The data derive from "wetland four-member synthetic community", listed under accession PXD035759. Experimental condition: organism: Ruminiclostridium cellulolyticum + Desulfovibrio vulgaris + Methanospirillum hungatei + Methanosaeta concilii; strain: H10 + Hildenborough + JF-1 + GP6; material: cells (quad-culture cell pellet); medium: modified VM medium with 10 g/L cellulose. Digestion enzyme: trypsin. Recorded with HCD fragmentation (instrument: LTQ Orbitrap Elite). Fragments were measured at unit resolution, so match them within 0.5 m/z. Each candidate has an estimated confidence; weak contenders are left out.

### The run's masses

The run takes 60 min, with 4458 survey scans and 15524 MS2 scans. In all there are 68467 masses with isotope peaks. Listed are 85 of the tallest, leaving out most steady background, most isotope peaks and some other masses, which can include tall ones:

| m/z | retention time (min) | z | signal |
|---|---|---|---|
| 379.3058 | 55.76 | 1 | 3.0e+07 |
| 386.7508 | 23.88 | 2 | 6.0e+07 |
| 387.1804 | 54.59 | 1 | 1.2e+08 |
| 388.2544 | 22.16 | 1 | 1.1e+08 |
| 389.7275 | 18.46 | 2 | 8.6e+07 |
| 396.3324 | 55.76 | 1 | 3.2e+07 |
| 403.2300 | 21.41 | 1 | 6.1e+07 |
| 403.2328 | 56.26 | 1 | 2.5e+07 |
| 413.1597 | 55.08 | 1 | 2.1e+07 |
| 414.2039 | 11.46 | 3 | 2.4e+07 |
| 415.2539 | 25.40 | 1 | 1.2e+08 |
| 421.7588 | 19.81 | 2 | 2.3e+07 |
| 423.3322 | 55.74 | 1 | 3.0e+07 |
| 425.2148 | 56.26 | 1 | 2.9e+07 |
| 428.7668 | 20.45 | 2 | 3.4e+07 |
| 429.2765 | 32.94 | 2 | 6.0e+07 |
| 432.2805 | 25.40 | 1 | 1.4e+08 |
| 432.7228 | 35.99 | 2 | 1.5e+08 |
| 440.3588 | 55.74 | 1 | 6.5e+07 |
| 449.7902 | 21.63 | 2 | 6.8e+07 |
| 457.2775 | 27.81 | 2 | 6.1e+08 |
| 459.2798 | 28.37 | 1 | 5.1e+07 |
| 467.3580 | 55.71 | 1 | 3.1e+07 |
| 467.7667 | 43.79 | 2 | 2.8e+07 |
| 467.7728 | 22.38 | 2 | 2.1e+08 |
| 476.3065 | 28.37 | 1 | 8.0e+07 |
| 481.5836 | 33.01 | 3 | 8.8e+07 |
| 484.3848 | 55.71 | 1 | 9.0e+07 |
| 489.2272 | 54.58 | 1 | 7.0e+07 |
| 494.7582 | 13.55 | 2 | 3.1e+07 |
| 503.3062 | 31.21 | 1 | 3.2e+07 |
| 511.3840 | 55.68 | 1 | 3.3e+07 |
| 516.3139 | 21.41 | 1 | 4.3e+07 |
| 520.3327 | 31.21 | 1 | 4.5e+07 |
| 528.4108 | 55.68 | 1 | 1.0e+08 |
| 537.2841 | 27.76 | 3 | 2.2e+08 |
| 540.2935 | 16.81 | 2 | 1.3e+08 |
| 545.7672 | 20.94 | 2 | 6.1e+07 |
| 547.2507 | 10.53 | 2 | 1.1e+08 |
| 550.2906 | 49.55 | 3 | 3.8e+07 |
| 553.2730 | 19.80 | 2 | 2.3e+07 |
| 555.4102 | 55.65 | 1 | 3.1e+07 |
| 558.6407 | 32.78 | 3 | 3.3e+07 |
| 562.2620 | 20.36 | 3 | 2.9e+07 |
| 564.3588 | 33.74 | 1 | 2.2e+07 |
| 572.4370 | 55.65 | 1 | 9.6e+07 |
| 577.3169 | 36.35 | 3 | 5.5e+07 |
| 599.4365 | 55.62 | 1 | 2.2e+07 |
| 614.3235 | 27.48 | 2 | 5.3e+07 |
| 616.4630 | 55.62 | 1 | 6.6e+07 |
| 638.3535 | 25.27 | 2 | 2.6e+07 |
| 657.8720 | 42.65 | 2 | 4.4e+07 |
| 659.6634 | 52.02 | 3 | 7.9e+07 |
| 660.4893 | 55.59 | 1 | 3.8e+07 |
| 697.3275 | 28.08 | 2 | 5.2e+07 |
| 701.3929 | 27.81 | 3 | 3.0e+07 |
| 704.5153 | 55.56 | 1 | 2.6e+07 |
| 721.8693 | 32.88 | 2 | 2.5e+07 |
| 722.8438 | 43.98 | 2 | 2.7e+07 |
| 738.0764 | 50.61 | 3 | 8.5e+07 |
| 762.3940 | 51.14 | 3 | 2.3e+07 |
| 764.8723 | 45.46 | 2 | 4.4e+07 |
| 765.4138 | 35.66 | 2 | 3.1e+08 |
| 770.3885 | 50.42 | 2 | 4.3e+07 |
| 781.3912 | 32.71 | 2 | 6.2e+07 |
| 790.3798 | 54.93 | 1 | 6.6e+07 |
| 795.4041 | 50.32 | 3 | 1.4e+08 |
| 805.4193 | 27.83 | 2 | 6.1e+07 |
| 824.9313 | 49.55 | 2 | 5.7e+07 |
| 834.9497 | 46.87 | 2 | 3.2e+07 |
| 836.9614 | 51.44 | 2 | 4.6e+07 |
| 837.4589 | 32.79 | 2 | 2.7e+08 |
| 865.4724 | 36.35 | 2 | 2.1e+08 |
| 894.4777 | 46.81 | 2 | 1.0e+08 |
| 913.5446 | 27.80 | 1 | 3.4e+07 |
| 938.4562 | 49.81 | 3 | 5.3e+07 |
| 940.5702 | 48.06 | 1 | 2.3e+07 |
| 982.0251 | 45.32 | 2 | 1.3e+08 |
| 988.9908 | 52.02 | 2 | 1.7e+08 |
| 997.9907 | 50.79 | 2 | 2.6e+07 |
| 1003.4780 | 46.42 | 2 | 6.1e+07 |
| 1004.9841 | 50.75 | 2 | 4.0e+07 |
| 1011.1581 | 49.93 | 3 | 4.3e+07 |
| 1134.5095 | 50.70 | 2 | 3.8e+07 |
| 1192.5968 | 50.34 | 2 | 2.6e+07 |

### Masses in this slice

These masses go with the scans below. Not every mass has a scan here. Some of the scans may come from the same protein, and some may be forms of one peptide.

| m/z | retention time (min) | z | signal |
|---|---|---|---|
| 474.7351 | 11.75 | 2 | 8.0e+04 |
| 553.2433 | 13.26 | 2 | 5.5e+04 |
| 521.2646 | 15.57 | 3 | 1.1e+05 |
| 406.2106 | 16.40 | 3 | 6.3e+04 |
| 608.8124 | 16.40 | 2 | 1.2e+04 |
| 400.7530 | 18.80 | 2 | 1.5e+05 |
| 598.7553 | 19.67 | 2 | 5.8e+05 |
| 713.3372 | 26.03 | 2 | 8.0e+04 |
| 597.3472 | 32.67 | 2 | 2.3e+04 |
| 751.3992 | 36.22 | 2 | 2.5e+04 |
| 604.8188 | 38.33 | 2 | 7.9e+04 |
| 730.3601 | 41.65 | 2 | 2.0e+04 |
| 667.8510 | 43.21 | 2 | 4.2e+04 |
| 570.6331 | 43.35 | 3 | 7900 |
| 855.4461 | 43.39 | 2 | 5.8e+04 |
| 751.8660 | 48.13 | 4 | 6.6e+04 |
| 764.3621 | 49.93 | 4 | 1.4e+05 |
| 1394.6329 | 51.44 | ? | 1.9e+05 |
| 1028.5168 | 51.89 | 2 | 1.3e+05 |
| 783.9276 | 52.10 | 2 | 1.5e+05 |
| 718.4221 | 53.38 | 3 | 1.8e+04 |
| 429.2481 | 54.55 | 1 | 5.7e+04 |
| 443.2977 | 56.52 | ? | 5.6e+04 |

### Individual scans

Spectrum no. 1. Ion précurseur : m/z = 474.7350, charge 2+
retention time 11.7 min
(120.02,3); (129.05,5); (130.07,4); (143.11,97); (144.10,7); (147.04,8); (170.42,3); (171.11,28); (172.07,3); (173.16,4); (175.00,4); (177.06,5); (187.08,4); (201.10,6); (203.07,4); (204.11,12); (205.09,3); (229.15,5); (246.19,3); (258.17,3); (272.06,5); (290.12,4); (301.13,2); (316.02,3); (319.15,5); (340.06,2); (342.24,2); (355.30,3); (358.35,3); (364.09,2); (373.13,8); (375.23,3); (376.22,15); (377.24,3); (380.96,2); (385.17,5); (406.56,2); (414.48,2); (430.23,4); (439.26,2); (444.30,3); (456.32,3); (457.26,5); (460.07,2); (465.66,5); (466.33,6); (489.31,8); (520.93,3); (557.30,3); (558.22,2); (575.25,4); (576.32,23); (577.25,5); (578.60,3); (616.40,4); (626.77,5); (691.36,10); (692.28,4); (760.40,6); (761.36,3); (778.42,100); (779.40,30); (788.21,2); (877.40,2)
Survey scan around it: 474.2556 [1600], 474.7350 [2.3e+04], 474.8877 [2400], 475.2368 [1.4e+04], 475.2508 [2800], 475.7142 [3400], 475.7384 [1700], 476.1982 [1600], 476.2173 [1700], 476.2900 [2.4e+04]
Top candidate: AVSDSLGN[Deamidated]GK 0.98
Source protein: DUF362 domain-containing protein (Ccel_0906, B8I8P5)
Peak identities: {"147.04": "y1+ +K", "204.11": "y2+ +G", "319.15": "y3+ +N[Deamidated]", "376.22": "y4+ +G", "489.31": "y5+ +L", "576.32": "y6+ +S", "691.36": "y7+ +D", "778.42": "y8+ +S", "877.40": "y9+ +V", "171.11": "b2+ +AV", "258.17": "b3+ +S", "373.13": "b4+ +D", "187.08": "y2-NH3+", "301.13": "y3-H2O+", "760.40": "y8-H2O+", "143.11": "a2+", "377.24": "y4+ M+1", "577.25": "y6+ M+1", "692.28": "y7+ M+1", "779.40": "y8+ M+1"}

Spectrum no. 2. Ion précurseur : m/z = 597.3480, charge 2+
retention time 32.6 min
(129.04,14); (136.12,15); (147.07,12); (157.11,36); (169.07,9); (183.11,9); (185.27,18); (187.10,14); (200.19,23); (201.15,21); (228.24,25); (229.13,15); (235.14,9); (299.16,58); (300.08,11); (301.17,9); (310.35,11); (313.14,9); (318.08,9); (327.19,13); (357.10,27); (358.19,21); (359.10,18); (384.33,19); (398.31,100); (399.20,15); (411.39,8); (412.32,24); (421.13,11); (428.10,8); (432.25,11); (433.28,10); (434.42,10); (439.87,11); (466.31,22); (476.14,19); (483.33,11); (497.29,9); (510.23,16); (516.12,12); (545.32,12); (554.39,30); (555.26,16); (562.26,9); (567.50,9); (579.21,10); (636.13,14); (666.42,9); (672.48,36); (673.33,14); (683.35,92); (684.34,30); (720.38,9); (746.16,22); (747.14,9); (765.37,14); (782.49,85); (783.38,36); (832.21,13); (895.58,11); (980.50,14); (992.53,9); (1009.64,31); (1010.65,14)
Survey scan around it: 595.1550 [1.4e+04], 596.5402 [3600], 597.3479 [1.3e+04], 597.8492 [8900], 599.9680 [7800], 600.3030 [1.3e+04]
Top candidate: ALNLVEGVPGPK 0.99
Source protein: CBS domain-containing protein (MCON_1966, F4BWQ0, Methanothrix soehngenii)
Peak identities: {"147.07": "y1+ +K", "398.31": "y4+ +PGP", "497.29": "y5+ +V", "554.39": "y6+ +G", "683.35": "y7+ +E", "782.49": "y8+ +V", "895.58": "y9+ +L", "1009.64": "y10+ +N", "185.27": "b2+ +AL", "299.16": "b3+ +N", "412.32": "b4+ +L", "666.42": "y7-NH3+", "157.11": "a2+", "384.33": "a4+", "483.33": "a5+", "399.20": "y4+ M+1", "684.34": "y7+ M+1", "783.38": "y8+ M+1", "1010.65": "y10+ M+1"}

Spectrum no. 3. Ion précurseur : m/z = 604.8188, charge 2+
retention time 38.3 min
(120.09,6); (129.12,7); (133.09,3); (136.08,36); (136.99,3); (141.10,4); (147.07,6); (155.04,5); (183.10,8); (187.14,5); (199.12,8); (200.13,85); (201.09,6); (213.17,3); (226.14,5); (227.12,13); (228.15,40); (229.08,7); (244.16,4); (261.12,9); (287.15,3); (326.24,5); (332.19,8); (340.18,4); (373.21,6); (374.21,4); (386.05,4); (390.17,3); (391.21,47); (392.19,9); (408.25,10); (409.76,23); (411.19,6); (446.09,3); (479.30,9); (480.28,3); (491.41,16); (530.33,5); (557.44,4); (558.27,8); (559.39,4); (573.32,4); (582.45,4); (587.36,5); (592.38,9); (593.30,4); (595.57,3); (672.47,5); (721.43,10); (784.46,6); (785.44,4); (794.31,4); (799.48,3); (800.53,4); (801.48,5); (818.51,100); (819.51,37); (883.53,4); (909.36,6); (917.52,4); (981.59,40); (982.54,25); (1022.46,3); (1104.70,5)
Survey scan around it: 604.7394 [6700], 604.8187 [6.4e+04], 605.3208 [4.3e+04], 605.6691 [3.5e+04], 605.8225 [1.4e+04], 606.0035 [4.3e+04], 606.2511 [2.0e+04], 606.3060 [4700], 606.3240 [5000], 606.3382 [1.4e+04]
Top candidate: NLYPELAFNK 0.99
Source protein: Extracellular solute-binding protein family 1 (Ccel_3246, B8I0X9)
Peak identities: {"147.07": "y1+ +K", "261.12": "y2+ +N", "408.25": "y3+ +F", "479.30": "y4+ +A", "592.38": "y5+ +L", "721.43": "y6+ +E", "818.51": "y7+ +P", "409.76": "y7++", "981.59": "y8+ +Y", "491.41": "y8++", "228.15": "b2+ +NL", "391.21": "b3+ +Y", "129.12": "y1-H2O+", "244.16": "y2-NH3+", "390.17": "y3-H2O+", "800.53": "y7-H2O+", "373.21": "b3-H2O+", "784.46": "b7-NH3+", "200.13": "a2+", "120.09": "imm. F", "136.08": "imm. Y", "392.19": "b3+ M+1", "480.28": "y4+ M+1", "593.30": "y5+ M+1", "785.44": "b7-NH3+ M+1", "819.51": "y7+ M+1", "982.54": "y8+ M+1"}

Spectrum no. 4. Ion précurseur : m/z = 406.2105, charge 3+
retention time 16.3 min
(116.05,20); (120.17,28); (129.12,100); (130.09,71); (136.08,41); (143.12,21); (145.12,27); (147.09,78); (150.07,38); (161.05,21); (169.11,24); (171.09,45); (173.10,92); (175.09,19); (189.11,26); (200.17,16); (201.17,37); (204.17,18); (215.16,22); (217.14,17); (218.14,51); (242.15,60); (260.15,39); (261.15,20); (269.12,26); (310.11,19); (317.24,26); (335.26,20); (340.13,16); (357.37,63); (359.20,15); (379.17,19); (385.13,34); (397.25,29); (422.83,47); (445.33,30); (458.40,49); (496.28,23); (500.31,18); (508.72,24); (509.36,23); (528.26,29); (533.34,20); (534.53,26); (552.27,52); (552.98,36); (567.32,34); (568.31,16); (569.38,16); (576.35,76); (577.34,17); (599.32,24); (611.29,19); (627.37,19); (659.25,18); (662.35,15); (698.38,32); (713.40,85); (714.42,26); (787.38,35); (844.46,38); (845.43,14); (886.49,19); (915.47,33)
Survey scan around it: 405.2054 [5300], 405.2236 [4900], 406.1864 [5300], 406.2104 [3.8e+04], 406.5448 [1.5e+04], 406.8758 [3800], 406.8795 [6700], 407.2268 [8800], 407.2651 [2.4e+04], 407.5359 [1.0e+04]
Top candidate: ISTAMHMQVAK 0.99
Source protein: DUF362 domain-containing protein (Ccel_0906, B8I8P5)
Peak identities: {"147.09": "y1+ +K", "218.14": "y2+ +A", "317.24": "y3+ +V", "445.33": "y4+ +Q", "576.35": "y5+ +M", "713.40": "y6+ +H", "357.37": "y6++", "844.46": "y7+ +M", "422.83": "y7++", "915.47": "y8+ +A", "458.40": "y8++", "508.72": "y9++ +T", "552.27": "y10++ +S", "201.17": "b2+ +IS", "129.12": "y1-H2O+", "200.17": "y2-H2O+", "173.10": "a2+", "577.34": "y5+ M+1", "714.42": "y6+ M+1", "845.43": "y7+ M+1"}

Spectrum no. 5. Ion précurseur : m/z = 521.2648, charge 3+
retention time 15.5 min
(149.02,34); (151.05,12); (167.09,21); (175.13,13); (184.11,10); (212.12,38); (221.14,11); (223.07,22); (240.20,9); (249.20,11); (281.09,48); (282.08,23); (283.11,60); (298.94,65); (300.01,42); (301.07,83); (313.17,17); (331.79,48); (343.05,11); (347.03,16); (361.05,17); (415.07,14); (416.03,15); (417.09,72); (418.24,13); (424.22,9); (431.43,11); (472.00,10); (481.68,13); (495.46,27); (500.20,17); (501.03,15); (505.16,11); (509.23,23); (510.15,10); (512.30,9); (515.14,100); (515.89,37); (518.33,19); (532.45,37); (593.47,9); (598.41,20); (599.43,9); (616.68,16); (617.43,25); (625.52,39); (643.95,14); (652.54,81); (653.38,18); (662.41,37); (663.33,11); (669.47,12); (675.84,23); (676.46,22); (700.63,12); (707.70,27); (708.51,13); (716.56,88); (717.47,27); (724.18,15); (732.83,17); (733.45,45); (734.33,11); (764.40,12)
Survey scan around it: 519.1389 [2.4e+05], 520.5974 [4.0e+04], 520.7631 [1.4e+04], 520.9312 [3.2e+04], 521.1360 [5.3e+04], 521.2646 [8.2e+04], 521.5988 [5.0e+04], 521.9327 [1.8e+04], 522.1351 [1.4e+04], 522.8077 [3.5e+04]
Top candidate: unknown

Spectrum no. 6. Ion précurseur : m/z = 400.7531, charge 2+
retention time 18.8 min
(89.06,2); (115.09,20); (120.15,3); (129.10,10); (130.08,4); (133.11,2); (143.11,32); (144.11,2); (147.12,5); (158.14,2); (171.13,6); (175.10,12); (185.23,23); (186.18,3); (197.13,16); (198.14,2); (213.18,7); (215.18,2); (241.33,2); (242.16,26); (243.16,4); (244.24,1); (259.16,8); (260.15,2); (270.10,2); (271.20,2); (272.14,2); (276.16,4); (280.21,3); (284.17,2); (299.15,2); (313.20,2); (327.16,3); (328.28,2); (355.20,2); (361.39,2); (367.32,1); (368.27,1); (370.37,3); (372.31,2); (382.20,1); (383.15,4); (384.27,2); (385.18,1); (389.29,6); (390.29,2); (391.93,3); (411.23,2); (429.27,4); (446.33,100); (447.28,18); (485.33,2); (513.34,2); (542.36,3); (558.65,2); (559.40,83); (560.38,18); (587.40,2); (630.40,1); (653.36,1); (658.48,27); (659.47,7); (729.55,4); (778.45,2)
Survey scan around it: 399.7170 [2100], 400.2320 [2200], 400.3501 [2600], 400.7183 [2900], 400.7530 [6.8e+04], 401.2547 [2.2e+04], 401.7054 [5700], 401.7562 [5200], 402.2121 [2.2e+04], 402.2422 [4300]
Top candidate: AAVIGLTR 0.99
Source protein: Short-chain dehydrogenase/reductase SDR (Ccel_2089, B8I401)
Peak identities: {"175.10": "y1+ +R", "276.16": "y2+ +T", "389.29": "y3+ +L", "446.33": "y4+ +G", "559.40": "y5+ +I", "280.21": "y5++", "658.48": "y6+ +V", "729.55": "y7+ +A", "143.11": "b2+ +AA", "242.16": "b3+ +V", "259.16": "y2-NH3+", "372.31": "y3-NH3+", "429.27": "y4-NH3+", "542.36": "y5-NH3+", "115.09": "a2+", "391.93": "precursor-H2O++", "390.29": "y3+ M+1", "447.28": "y4+ M+1", "560.38": "y5+ M+1", "659.47": "y6+ M+1"}

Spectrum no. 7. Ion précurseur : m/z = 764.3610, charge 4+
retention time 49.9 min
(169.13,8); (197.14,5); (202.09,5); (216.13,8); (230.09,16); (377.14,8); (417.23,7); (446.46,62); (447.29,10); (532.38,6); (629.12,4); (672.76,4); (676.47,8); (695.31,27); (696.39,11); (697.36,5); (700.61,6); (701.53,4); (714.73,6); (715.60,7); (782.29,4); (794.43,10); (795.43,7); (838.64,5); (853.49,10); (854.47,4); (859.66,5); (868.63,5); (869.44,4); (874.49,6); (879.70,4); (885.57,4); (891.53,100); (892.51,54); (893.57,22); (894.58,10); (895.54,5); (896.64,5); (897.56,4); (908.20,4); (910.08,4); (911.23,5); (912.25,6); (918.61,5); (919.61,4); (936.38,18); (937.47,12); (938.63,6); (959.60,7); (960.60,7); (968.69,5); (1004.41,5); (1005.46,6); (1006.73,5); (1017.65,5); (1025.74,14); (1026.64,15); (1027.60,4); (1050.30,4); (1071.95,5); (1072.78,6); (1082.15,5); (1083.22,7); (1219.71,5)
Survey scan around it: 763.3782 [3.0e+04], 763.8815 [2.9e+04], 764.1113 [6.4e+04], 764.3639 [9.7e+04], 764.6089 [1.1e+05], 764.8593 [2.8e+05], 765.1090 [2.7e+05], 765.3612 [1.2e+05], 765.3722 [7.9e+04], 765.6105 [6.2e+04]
Top candidate: not identified

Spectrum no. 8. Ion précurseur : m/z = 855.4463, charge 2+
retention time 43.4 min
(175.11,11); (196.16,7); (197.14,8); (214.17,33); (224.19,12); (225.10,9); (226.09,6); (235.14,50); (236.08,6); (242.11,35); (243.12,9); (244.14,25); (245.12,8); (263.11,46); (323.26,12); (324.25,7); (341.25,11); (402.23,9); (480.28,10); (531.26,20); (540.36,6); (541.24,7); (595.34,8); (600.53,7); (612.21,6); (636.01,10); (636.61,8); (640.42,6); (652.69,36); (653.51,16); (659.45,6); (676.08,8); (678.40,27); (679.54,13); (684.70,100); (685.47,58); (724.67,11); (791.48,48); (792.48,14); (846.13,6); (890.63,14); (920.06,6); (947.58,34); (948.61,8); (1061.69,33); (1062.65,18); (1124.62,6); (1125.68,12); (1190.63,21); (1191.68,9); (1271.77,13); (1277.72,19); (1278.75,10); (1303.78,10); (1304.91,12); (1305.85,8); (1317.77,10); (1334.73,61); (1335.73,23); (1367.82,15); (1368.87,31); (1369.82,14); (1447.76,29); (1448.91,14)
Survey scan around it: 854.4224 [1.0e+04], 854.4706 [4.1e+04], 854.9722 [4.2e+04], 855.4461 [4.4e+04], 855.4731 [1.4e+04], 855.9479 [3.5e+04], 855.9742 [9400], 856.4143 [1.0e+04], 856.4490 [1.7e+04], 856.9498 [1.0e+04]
Top candidate: YVIGSENGVLFEQVR 0.99
Source protein: Adenylate cyclase (Ccel_2507, B8I670)
Peak identities: {"175.11": "y1+ +R", "402.23": "y3+ +QV", "531.26": "y4+ +E", "678.40": "y5+ +F", "791.48": "y6+ +L", "890.63": "y7+ +V", "947.58": "y8+ +G", "1061.69": "y9+ +N", "1190.63": "y10+ +E", "1277.72": "y11+ +S", "1334.73": "y12+ +G", "1447.76": "y13+ +I", "724.67": "y13++", "263.11": "b2+ +YV", "1317.77": "y12-NH3+", "235.14": "a2+", "679.54": "y5+ M+1", "792.48": "y6+ M+1", "948.61": "y8+ M+1", "1062.65": "y9+ M+1", "1191.68": "y10+ M+1", "1278.75": "y11+ M+1", "1335.73": "y12+ M+1", "1448.91": "y13+ M+1"}

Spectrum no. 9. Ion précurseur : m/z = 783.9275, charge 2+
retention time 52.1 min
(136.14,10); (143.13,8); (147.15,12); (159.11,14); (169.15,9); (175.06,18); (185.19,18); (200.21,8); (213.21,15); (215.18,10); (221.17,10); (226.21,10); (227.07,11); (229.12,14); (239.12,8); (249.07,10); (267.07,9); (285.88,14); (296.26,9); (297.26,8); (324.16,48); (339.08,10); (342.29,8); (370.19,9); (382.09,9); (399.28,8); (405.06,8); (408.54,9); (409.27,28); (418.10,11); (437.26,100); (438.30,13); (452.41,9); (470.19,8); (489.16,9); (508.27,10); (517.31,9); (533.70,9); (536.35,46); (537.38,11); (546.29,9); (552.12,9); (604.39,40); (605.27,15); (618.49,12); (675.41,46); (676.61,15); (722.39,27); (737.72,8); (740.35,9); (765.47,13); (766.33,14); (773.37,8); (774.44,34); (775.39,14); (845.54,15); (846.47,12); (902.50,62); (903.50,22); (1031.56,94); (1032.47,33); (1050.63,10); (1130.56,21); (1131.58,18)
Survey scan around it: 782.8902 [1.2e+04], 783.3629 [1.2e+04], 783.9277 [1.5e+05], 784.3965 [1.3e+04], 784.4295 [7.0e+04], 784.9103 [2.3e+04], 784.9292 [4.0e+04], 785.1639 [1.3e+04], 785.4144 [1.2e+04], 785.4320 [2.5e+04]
Top candidate: [Gln->pyro-Glu]-QLVLVEGAVASVQDR 0.99
Source protein: Large ribosomal subunit protein uL4 (rplD, Q72CH9, Nitratidesulfovibrio vulgaris)
Peak identities: {"175.06": "y1+ +R", "418.10": "y3+ +QD", "517.31": "y4+ +V", "604.39": "y5+ +S", "675.41": "y6+ +A", "774.44": "y7+ +V", "845.54": "y8+ +A", "902.50": "y9+ +G", "1031.56": "y10+ +E", "1130.56": "y11+ +V", "324.16": "b3+ +[Gln->pyro-Glu]-QLV", "437.26": "b4+ +L", "536.35": "b5+ +V", "722.39": "b7+ +EG", "1050.63": "b11+", "296.26": "a3+", "409.27": "a4+", "508.27": "a5+", "765.47": "a8+", "438.30": "b4+ M+1", "537.38": "b5+ M+1", "605.27": "y5+ M+1", "676.61": "y6+ M+1", "775.39": "y7+ M+1", "903.50": "y9+ M+1", "1032.47": "y10+ M+1", "1131.58": "y11+ M+1"}

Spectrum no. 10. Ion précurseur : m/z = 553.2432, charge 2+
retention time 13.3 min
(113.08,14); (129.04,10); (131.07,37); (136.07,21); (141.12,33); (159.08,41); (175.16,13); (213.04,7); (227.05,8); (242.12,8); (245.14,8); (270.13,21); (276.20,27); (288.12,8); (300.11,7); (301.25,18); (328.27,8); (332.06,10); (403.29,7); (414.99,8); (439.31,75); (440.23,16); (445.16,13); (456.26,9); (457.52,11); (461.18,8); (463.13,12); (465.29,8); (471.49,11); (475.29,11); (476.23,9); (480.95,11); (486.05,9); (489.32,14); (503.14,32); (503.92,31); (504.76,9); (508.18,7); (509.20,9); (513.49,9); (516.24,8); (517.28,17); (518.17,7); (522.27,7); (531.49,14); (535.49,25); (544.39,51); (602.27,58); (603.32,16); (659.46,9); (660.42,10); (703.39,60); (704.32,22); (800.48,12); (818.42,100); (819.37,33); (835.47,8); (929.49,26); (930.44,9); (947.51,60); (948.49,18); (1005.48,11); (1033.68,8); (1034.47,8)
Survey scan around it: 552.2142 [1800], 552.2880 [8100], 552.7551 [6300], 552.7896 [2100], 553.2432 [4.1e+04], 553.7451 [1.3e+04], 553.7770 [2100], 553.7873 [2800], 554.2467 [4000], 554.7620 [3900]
Top candidate: GTEDTYYTR 0.99
Source protein: Flagellar hook protein FlgE (flgE, Q72C41, Nitratidesulfovibrio vulgaris)
Peak identities: {"175.16": "y1+ +R", "276.20": "y2+ +T", "439.31": "y3+ +Y", "602.27": "y4+ +Y", "703.39": "y5+ +T", "818.42": "y6+ +D", "947.51": "y7+ +E", "159.08": "b2+ +GT", "288.12": "b3+ +E", "403.29": "b4+ +D", "141.12": "b2-H2O+", "270.13": "b3-H2O+", "131.07": "a2+", "544.39": "precursor-H2O++", "136.07": "imm. Y", "440.23": "y3+ M+1", "603.32": "y4+ M+1", "704.32": "y5+ M+1", "819.37": "y6+ M+1", "948.49": "y7+ M+1"}

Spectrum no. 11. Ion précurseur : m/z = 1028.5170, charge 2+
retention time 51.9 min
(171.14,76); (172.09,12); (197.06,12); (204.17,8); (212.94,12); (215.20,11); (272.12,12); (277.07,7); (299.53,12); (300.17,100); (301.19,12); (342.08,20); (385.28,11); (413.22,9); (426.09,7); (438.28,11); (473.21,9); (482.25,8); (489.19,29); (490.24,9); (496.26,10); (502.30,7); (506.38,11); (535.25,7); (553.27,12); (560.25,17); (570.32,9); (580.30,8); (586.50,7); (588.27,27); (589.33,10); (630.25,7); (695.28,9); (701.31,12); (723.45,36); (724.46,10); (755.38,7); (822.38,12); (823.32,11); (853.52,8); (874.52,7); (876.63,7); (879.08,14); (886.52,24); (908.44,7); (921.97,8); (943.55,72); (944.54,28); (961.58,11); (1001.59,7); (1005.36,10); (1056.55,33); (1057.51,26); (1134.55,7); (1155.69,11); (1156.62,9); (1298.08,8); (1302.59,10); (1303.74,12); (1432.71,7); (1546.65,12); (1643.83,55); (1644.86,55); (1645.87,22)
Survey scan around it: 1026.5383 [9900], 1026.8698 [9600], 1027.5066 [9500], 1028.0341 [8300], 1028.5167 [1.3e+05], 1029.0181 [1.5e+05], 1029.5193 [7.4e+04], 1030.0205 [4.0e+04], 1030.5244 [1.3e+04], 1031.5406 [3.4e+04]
Top candidate: GIEIPDEFVIGYGLDYAGK 0.99
Source protein: Hypoxanthine phosphoribosyltransferase (Ccel_0084, B8I4B8)
Peak identities: {"204.17": "y2+ +GK", "438.28": "y4+ +YA", "553.27": "y5+ +D", "723.45": "y7+ +GL", "886.52": "y8+ +Y", "943.55": "y9+ +G", "1056.55": "y10+ +I", "1155.69": "y11+ +V", "1302.59": "y12+ +F", "1546.65": "y14+ +DE", "1643.83": "y15+ +P", "822.38": "y15++", "879.08": "y16++ +I", "171.14": "b2+ +GI", "300.17": "b3+ +E", "413.22": "b4+ +I", "535.25": "y5-H2O+", "272.12": "a3+", "385.28": "a4+", "482.25": "a5+", "724.46": "y7+ M+1", "944.54": "y9+ M+1", "1057.51": "y10+ M+1", "1156.62": "y11+ M+1", "1644.86": "y15+ M+1"}

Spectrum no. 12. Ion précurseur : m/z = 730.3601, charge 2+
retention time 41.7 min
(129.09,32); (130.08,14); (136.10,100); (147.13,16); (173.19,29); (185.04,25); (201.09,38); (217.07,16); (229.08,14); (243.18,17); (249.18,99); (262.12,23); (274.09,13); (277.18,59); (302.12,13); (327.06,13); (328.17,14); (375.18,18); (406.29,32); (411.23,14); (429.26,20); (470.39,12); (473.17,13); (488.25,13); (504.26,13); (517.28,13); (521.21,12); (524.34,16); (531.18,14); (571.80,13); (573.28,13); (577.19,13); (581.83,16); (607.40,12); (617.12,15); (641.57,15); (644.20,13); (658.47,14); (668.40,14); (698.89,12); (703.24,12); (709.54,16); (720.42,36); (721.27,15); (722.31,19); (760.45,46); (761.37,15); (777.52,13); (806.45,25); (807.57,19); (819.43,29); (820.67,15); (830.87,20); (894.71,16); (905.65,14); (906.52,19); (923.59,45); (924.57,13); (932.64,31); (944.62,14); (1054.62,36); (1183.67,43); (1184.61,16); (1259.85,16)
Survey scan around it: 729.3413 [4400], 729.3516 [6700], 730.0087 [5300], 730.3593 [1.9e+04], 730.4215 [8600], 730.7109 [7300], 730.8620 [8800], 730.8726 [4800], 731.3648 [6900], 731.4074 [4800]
Top candidate: YLEMYGTNLIDK 0.99
Source protein: ATPase AAA-2 domain protein (Ccel_2116, B8I428)
Peak identities: {"147.13": "y1+ +K", "262.12": "y2+ +D", "375.18": "y3+ +I", "488.25": "y4+ +L", "760.45": "y7+ +GTN", "923.59": "y8+ +Y", "1054.62": "y9+ +M", "1183.67": "y10+ +E", "277.18": "b2+ +YL", "406.29": "b3+ +E", "129.09": "y1-H2O+", "470.39": "y4-H2O+", "906.52": "y8-NH3+", "249.18": "a2+", "761.37": "y7+ M+1", "924.57": "y8+ M+1", "1184.61": "y10+ M+1"}

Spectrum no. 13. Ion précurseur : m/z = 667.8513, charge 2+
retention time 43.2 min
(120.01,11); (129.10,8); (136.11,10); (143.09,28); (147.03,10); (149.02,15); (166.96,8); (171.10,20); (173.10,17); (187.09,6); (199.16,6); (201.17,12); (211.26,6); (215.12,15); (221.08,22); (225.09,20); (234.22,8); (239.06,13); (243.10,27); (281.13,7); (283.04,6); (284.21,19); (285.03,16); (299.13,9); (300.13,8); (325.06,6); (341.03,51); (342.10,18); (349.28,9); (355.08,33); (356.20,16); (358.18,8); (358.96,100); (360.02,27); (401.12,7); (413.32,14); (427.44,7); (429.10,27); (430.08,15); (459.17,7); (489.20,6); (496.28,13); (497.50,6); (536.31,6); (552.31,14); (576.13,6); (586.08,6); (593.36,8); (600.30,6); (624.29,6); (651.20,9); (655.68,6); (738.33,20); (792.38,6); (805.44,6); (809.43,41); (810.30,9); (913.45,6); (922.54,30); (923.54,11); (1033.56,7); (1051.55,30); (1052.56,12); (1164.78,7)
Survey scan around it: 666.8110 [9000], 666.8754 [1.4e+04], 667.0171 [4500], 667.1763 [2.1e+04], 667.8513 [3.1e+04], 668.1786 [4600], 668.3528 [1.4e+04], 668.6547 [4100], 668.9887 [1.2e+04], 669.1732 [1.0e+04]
Top candidate: GIIELANQFDSK 0.99
Source protein: Purine operon repressor, PurR (Ccel_3095, B8I061)
Peak identities: {"147.03": "y1+ +K", "234.22": "y2+ +S", "349.28": "y3+ +D", "496.28": "y4+ +F", "624.29": "y5+ +Q", "738.33": "y6+ +N", "809.43": "y7+ +A", "922.54": "y8+ +L", "1051.55": "y9+ +E", "171.10": "b2+ +GI", "284.21": "b3+ +I", "413.32": "b4+ +E", "129.10": "y1-H2O+", "792.38": "y7-NH3+", "1033.56": "y9-H2O+", "143.09": "a2+", "120.01": "imm. F", "810.30": "y7+ M+1", "923.54": "y8+ M+1", "1052.56": "y9+ M+1"}

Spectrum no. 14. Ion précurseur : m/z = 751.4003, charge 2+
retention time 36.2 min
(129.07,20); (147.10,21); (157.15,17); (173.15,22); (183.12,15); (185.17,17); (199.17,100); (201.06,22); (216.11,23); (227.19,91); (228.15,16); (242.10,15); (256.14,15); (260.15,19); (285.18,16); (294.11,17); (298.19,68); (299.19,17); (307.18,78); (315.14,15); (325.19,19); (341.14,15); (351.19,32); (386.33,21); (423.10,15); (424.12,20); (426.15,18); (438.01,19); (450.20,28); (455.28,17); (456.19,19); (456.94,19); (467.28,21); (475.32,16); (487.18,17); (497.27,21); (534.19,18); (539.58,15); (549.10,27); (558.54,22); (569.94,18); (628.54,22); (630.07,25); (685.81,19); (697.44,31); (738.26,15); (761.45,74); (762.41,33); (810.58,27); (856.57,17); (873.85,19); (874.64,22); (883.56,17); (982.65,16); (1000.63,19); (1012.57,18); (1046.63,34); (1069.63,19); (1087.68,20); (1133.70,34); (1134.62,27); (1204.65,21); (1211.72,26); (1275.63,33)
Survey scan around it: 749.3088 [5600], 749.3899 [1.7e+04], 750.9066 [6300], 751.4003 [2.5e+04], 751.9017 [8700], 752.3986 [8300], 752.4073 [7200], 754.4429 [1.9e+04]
Top candidate: ILAASGDLPDVVM[Oxidation]GK 0.99
Source protein: Extracellular solute-binding protein family 1 (Ccel_3246, B8I0X9)
Peak identities: {"147.10": "y1+ +K", "351.19": "y3+ +M[Oxidation]G", "450.20": "y4+ +V", "549.10": "y5+ +V", "761.45": "y7+ +PD", "874.64": "y8+ +L", "1046.63": "y10+ +GD", "1133.70": "y11+ +S", "1204.65": "y12+ +A", "1275.63": "y13+ +A", "227.19": "b2+ +IL", "298.19": "b3+ +A", "456.19": "b5+ +AS", "628.54": "b7+ +GD", "129.07": "y1-H2O+", "856.57": "y8-H2O+", "199.17": "a2+", "341.14": "a4+", "762.41": "y7+ M+1", "1134.62": "y11+ M+1"}

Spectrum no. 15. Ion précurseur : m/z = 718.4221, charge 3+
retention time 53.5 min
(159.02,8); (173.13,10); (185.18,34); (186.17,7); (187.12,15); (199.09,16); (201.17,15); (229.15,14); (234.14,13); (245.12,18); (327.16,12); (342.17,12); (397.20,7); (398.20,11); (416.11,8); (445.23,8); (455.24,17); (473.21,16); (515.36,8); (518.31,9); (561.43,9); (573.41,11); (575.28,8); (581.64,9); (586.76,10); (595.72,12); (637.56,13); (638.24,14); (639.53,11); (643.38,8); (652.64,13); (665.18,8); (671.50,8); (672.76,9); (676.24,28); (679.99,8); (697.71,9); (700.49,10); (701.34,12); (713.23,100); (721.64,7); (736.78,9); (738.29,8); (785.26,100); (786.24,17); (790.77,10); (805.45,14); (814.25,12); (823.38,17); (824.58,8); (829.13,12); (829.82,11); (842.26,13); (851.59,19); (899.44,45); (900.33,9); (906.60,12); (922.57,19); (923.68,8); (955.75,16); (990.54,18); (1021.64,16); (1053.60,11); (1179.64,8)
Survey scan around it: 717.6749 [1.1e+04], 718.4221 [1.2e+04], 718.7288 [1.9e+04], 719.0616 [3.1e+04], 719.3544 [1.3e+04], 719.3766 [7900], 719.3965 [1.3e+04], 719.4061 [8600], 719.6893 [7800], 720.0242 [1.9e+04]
Top candidate: QGGVRHTLHVLRQGVGGLLR 0.30
Source protein: Uncharacterized protein (Dvul_2979, A0A0H3ADP0, Nitratidesulfovibrio vulgaris), if the peptide is right
Peak identities: {"201.17": "y3++ +LLR", "515.36": "y5+ +GG", "671.50": "y7+ +GV", "955.75": "y9+ +RQ", "906.60": "y16++", "342.17": "b4+", "990.54": "b19++", "575.28": "y11-H2O++"}

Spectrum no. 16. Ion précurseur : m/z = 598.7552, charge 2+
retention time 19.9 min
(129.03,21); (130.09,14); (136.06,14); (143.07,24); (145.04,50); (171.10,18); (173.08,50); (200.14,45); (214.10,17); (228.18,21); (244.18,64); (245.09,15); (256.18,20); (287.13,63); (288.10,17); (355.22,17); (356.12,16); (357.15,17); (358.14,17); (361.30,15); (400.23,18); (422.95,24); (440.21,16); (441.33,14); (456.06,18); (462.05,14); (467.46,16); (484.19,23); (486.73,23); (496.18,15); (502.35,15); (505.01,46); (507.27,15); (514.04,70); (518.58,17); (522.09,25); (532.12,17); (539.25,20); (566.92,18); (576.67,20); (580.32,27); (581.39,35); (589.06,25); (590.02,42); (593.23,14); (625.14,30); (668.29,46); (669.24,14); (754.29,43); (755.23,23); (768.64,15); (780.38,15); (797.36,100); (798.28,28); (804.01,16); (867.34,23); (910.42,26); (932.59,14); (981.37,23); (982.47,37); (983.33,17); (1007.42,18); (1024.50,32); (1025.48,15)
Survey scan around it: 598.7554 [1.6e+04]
Top candidate: none found

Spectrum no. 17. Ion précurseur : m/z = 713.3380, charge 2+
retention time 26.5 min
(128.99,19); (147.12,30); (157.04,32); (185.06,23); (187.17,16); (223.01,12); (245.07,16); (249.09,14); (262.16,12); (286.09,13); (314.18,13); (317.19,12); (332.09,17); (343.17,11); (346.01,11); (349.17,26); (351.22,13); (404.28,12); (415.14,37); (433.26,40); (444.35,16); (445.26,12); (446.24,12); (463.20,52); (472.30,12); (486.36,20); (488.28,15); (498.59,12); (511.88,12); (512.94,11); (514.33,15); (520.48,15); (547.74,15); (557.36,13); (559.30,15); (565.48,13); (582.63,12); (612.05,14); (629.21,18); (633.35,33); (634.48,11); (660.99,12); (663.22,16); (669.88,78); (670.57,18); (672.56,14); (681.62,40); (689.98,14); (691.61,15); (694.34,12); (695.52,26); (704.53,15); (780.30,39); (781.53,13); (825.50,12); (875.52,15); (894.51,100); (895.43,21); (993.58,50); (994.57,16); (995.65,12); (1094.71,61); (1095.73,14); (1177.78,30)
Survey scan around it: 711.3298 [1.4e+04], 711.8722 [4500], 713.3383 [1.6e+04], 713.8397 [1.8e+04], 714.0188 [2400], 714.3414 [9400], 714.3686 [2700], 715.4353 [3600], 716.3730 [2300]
Top candidate: unknown

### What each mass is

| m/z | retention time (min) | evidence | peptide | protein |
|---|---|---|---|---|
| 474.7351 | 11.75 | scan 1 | AVSDSLGN[Deamidated]GK | DUF362 domain-containing protein (B8I8P5) |
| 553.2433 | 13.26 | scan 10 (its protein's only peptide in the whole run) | GTEDTYYTR | flgE (rests on one peptide) |
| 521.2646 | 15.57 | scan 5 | unlabelled | - |
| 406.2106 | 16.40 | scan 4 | ISTAMHMQVAK | DUF362 domain-containing protein (B8I8P5) |
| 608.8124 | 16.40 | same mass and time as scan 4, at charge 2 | ISTAMHMQVAK | DUF362 domain-containing protein (B8I8P5) |
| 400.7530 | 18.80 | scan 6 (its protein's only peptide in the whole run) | AAVIGLTR | Short-chain dehydrogenase/reductase SDR (B8I401) (rests on one peptide) |
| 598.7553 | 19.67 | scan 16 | unlabelled | - |
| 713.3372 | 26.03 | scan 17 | unlabelled | - |
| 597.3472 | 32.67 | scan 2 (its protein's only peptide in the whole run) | ALNLVEGVPGPK | CBS domain-containing protein (F4BWQ0) (rests on one peptide) |
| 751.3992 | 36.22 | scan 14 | ILAASGDLPDVVM[Oxidation]GK | Extracellular solute-binding protein family 1 (B8I0X9) |
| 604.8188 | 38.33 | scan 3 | NLYPELAFNK | Extracellular solute-binding protein family 1 (B8I0X9) |
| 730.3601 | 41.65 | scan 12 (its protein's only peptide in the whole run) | YLEMYGTNLIDK | ATPase AAA-2 domain protein (B8I428) (rests on one peptide) |
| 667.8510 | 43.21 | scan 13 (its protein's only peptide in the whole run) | GIIELANQFDSK | Purine operon repressor, PurR (B8I061) (rests on one peptide) |
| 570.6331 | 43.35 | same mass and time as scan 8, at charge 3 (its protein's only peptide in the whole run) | YVIGSENGVLFEQVR | Adenylate cyclase (B8I670) (rests on one peptide) |
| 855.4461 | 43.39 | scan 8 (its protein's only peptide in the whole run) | YVIGSENGVLFEQVR | Adenylate cyclase (B8I670) (rests on one peptide) |
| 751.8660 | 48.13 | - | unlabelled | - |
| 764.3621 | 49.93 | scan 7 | unlabelled | - |
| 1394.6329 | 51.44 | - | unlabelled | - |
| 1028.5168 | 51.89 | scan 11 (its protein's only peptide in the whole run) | GIEIPDEFVIGYGLDYAGK | Hypoxanthine phosphoribosyltransferase (B8I4B8) (rests on one peptide) |
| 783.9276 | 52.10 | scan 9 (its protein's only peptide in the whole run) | [Gln->pyro-Glu]-QLVLVEGAVASVQDR | rplD (rests on one peptide) |
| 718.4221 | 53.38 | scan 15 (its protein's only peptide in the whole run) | QGGVRHTLHVLRQGVGGLLR (only a guess) | Uncharacterized protein (A0A0H3ADP0), if the peptide is right (rests on one peptide) |
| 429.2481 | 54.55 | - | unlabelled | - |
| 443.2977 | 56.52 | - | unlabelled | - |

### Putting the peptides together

- Scans 1 and 4: 2 peptides of DUF362 domain-containing protein (Ccel_0906, B8I8P5). These scans cover residues 130-140 and 246-255 of its 345 residues.
- Scans 3 and 14: 2 peptides of Extracellular solute-binding protein family 1 (Ccel_3246, B8I0X9). These scans cover residues 100-114 and 416-425 of its 443 residues.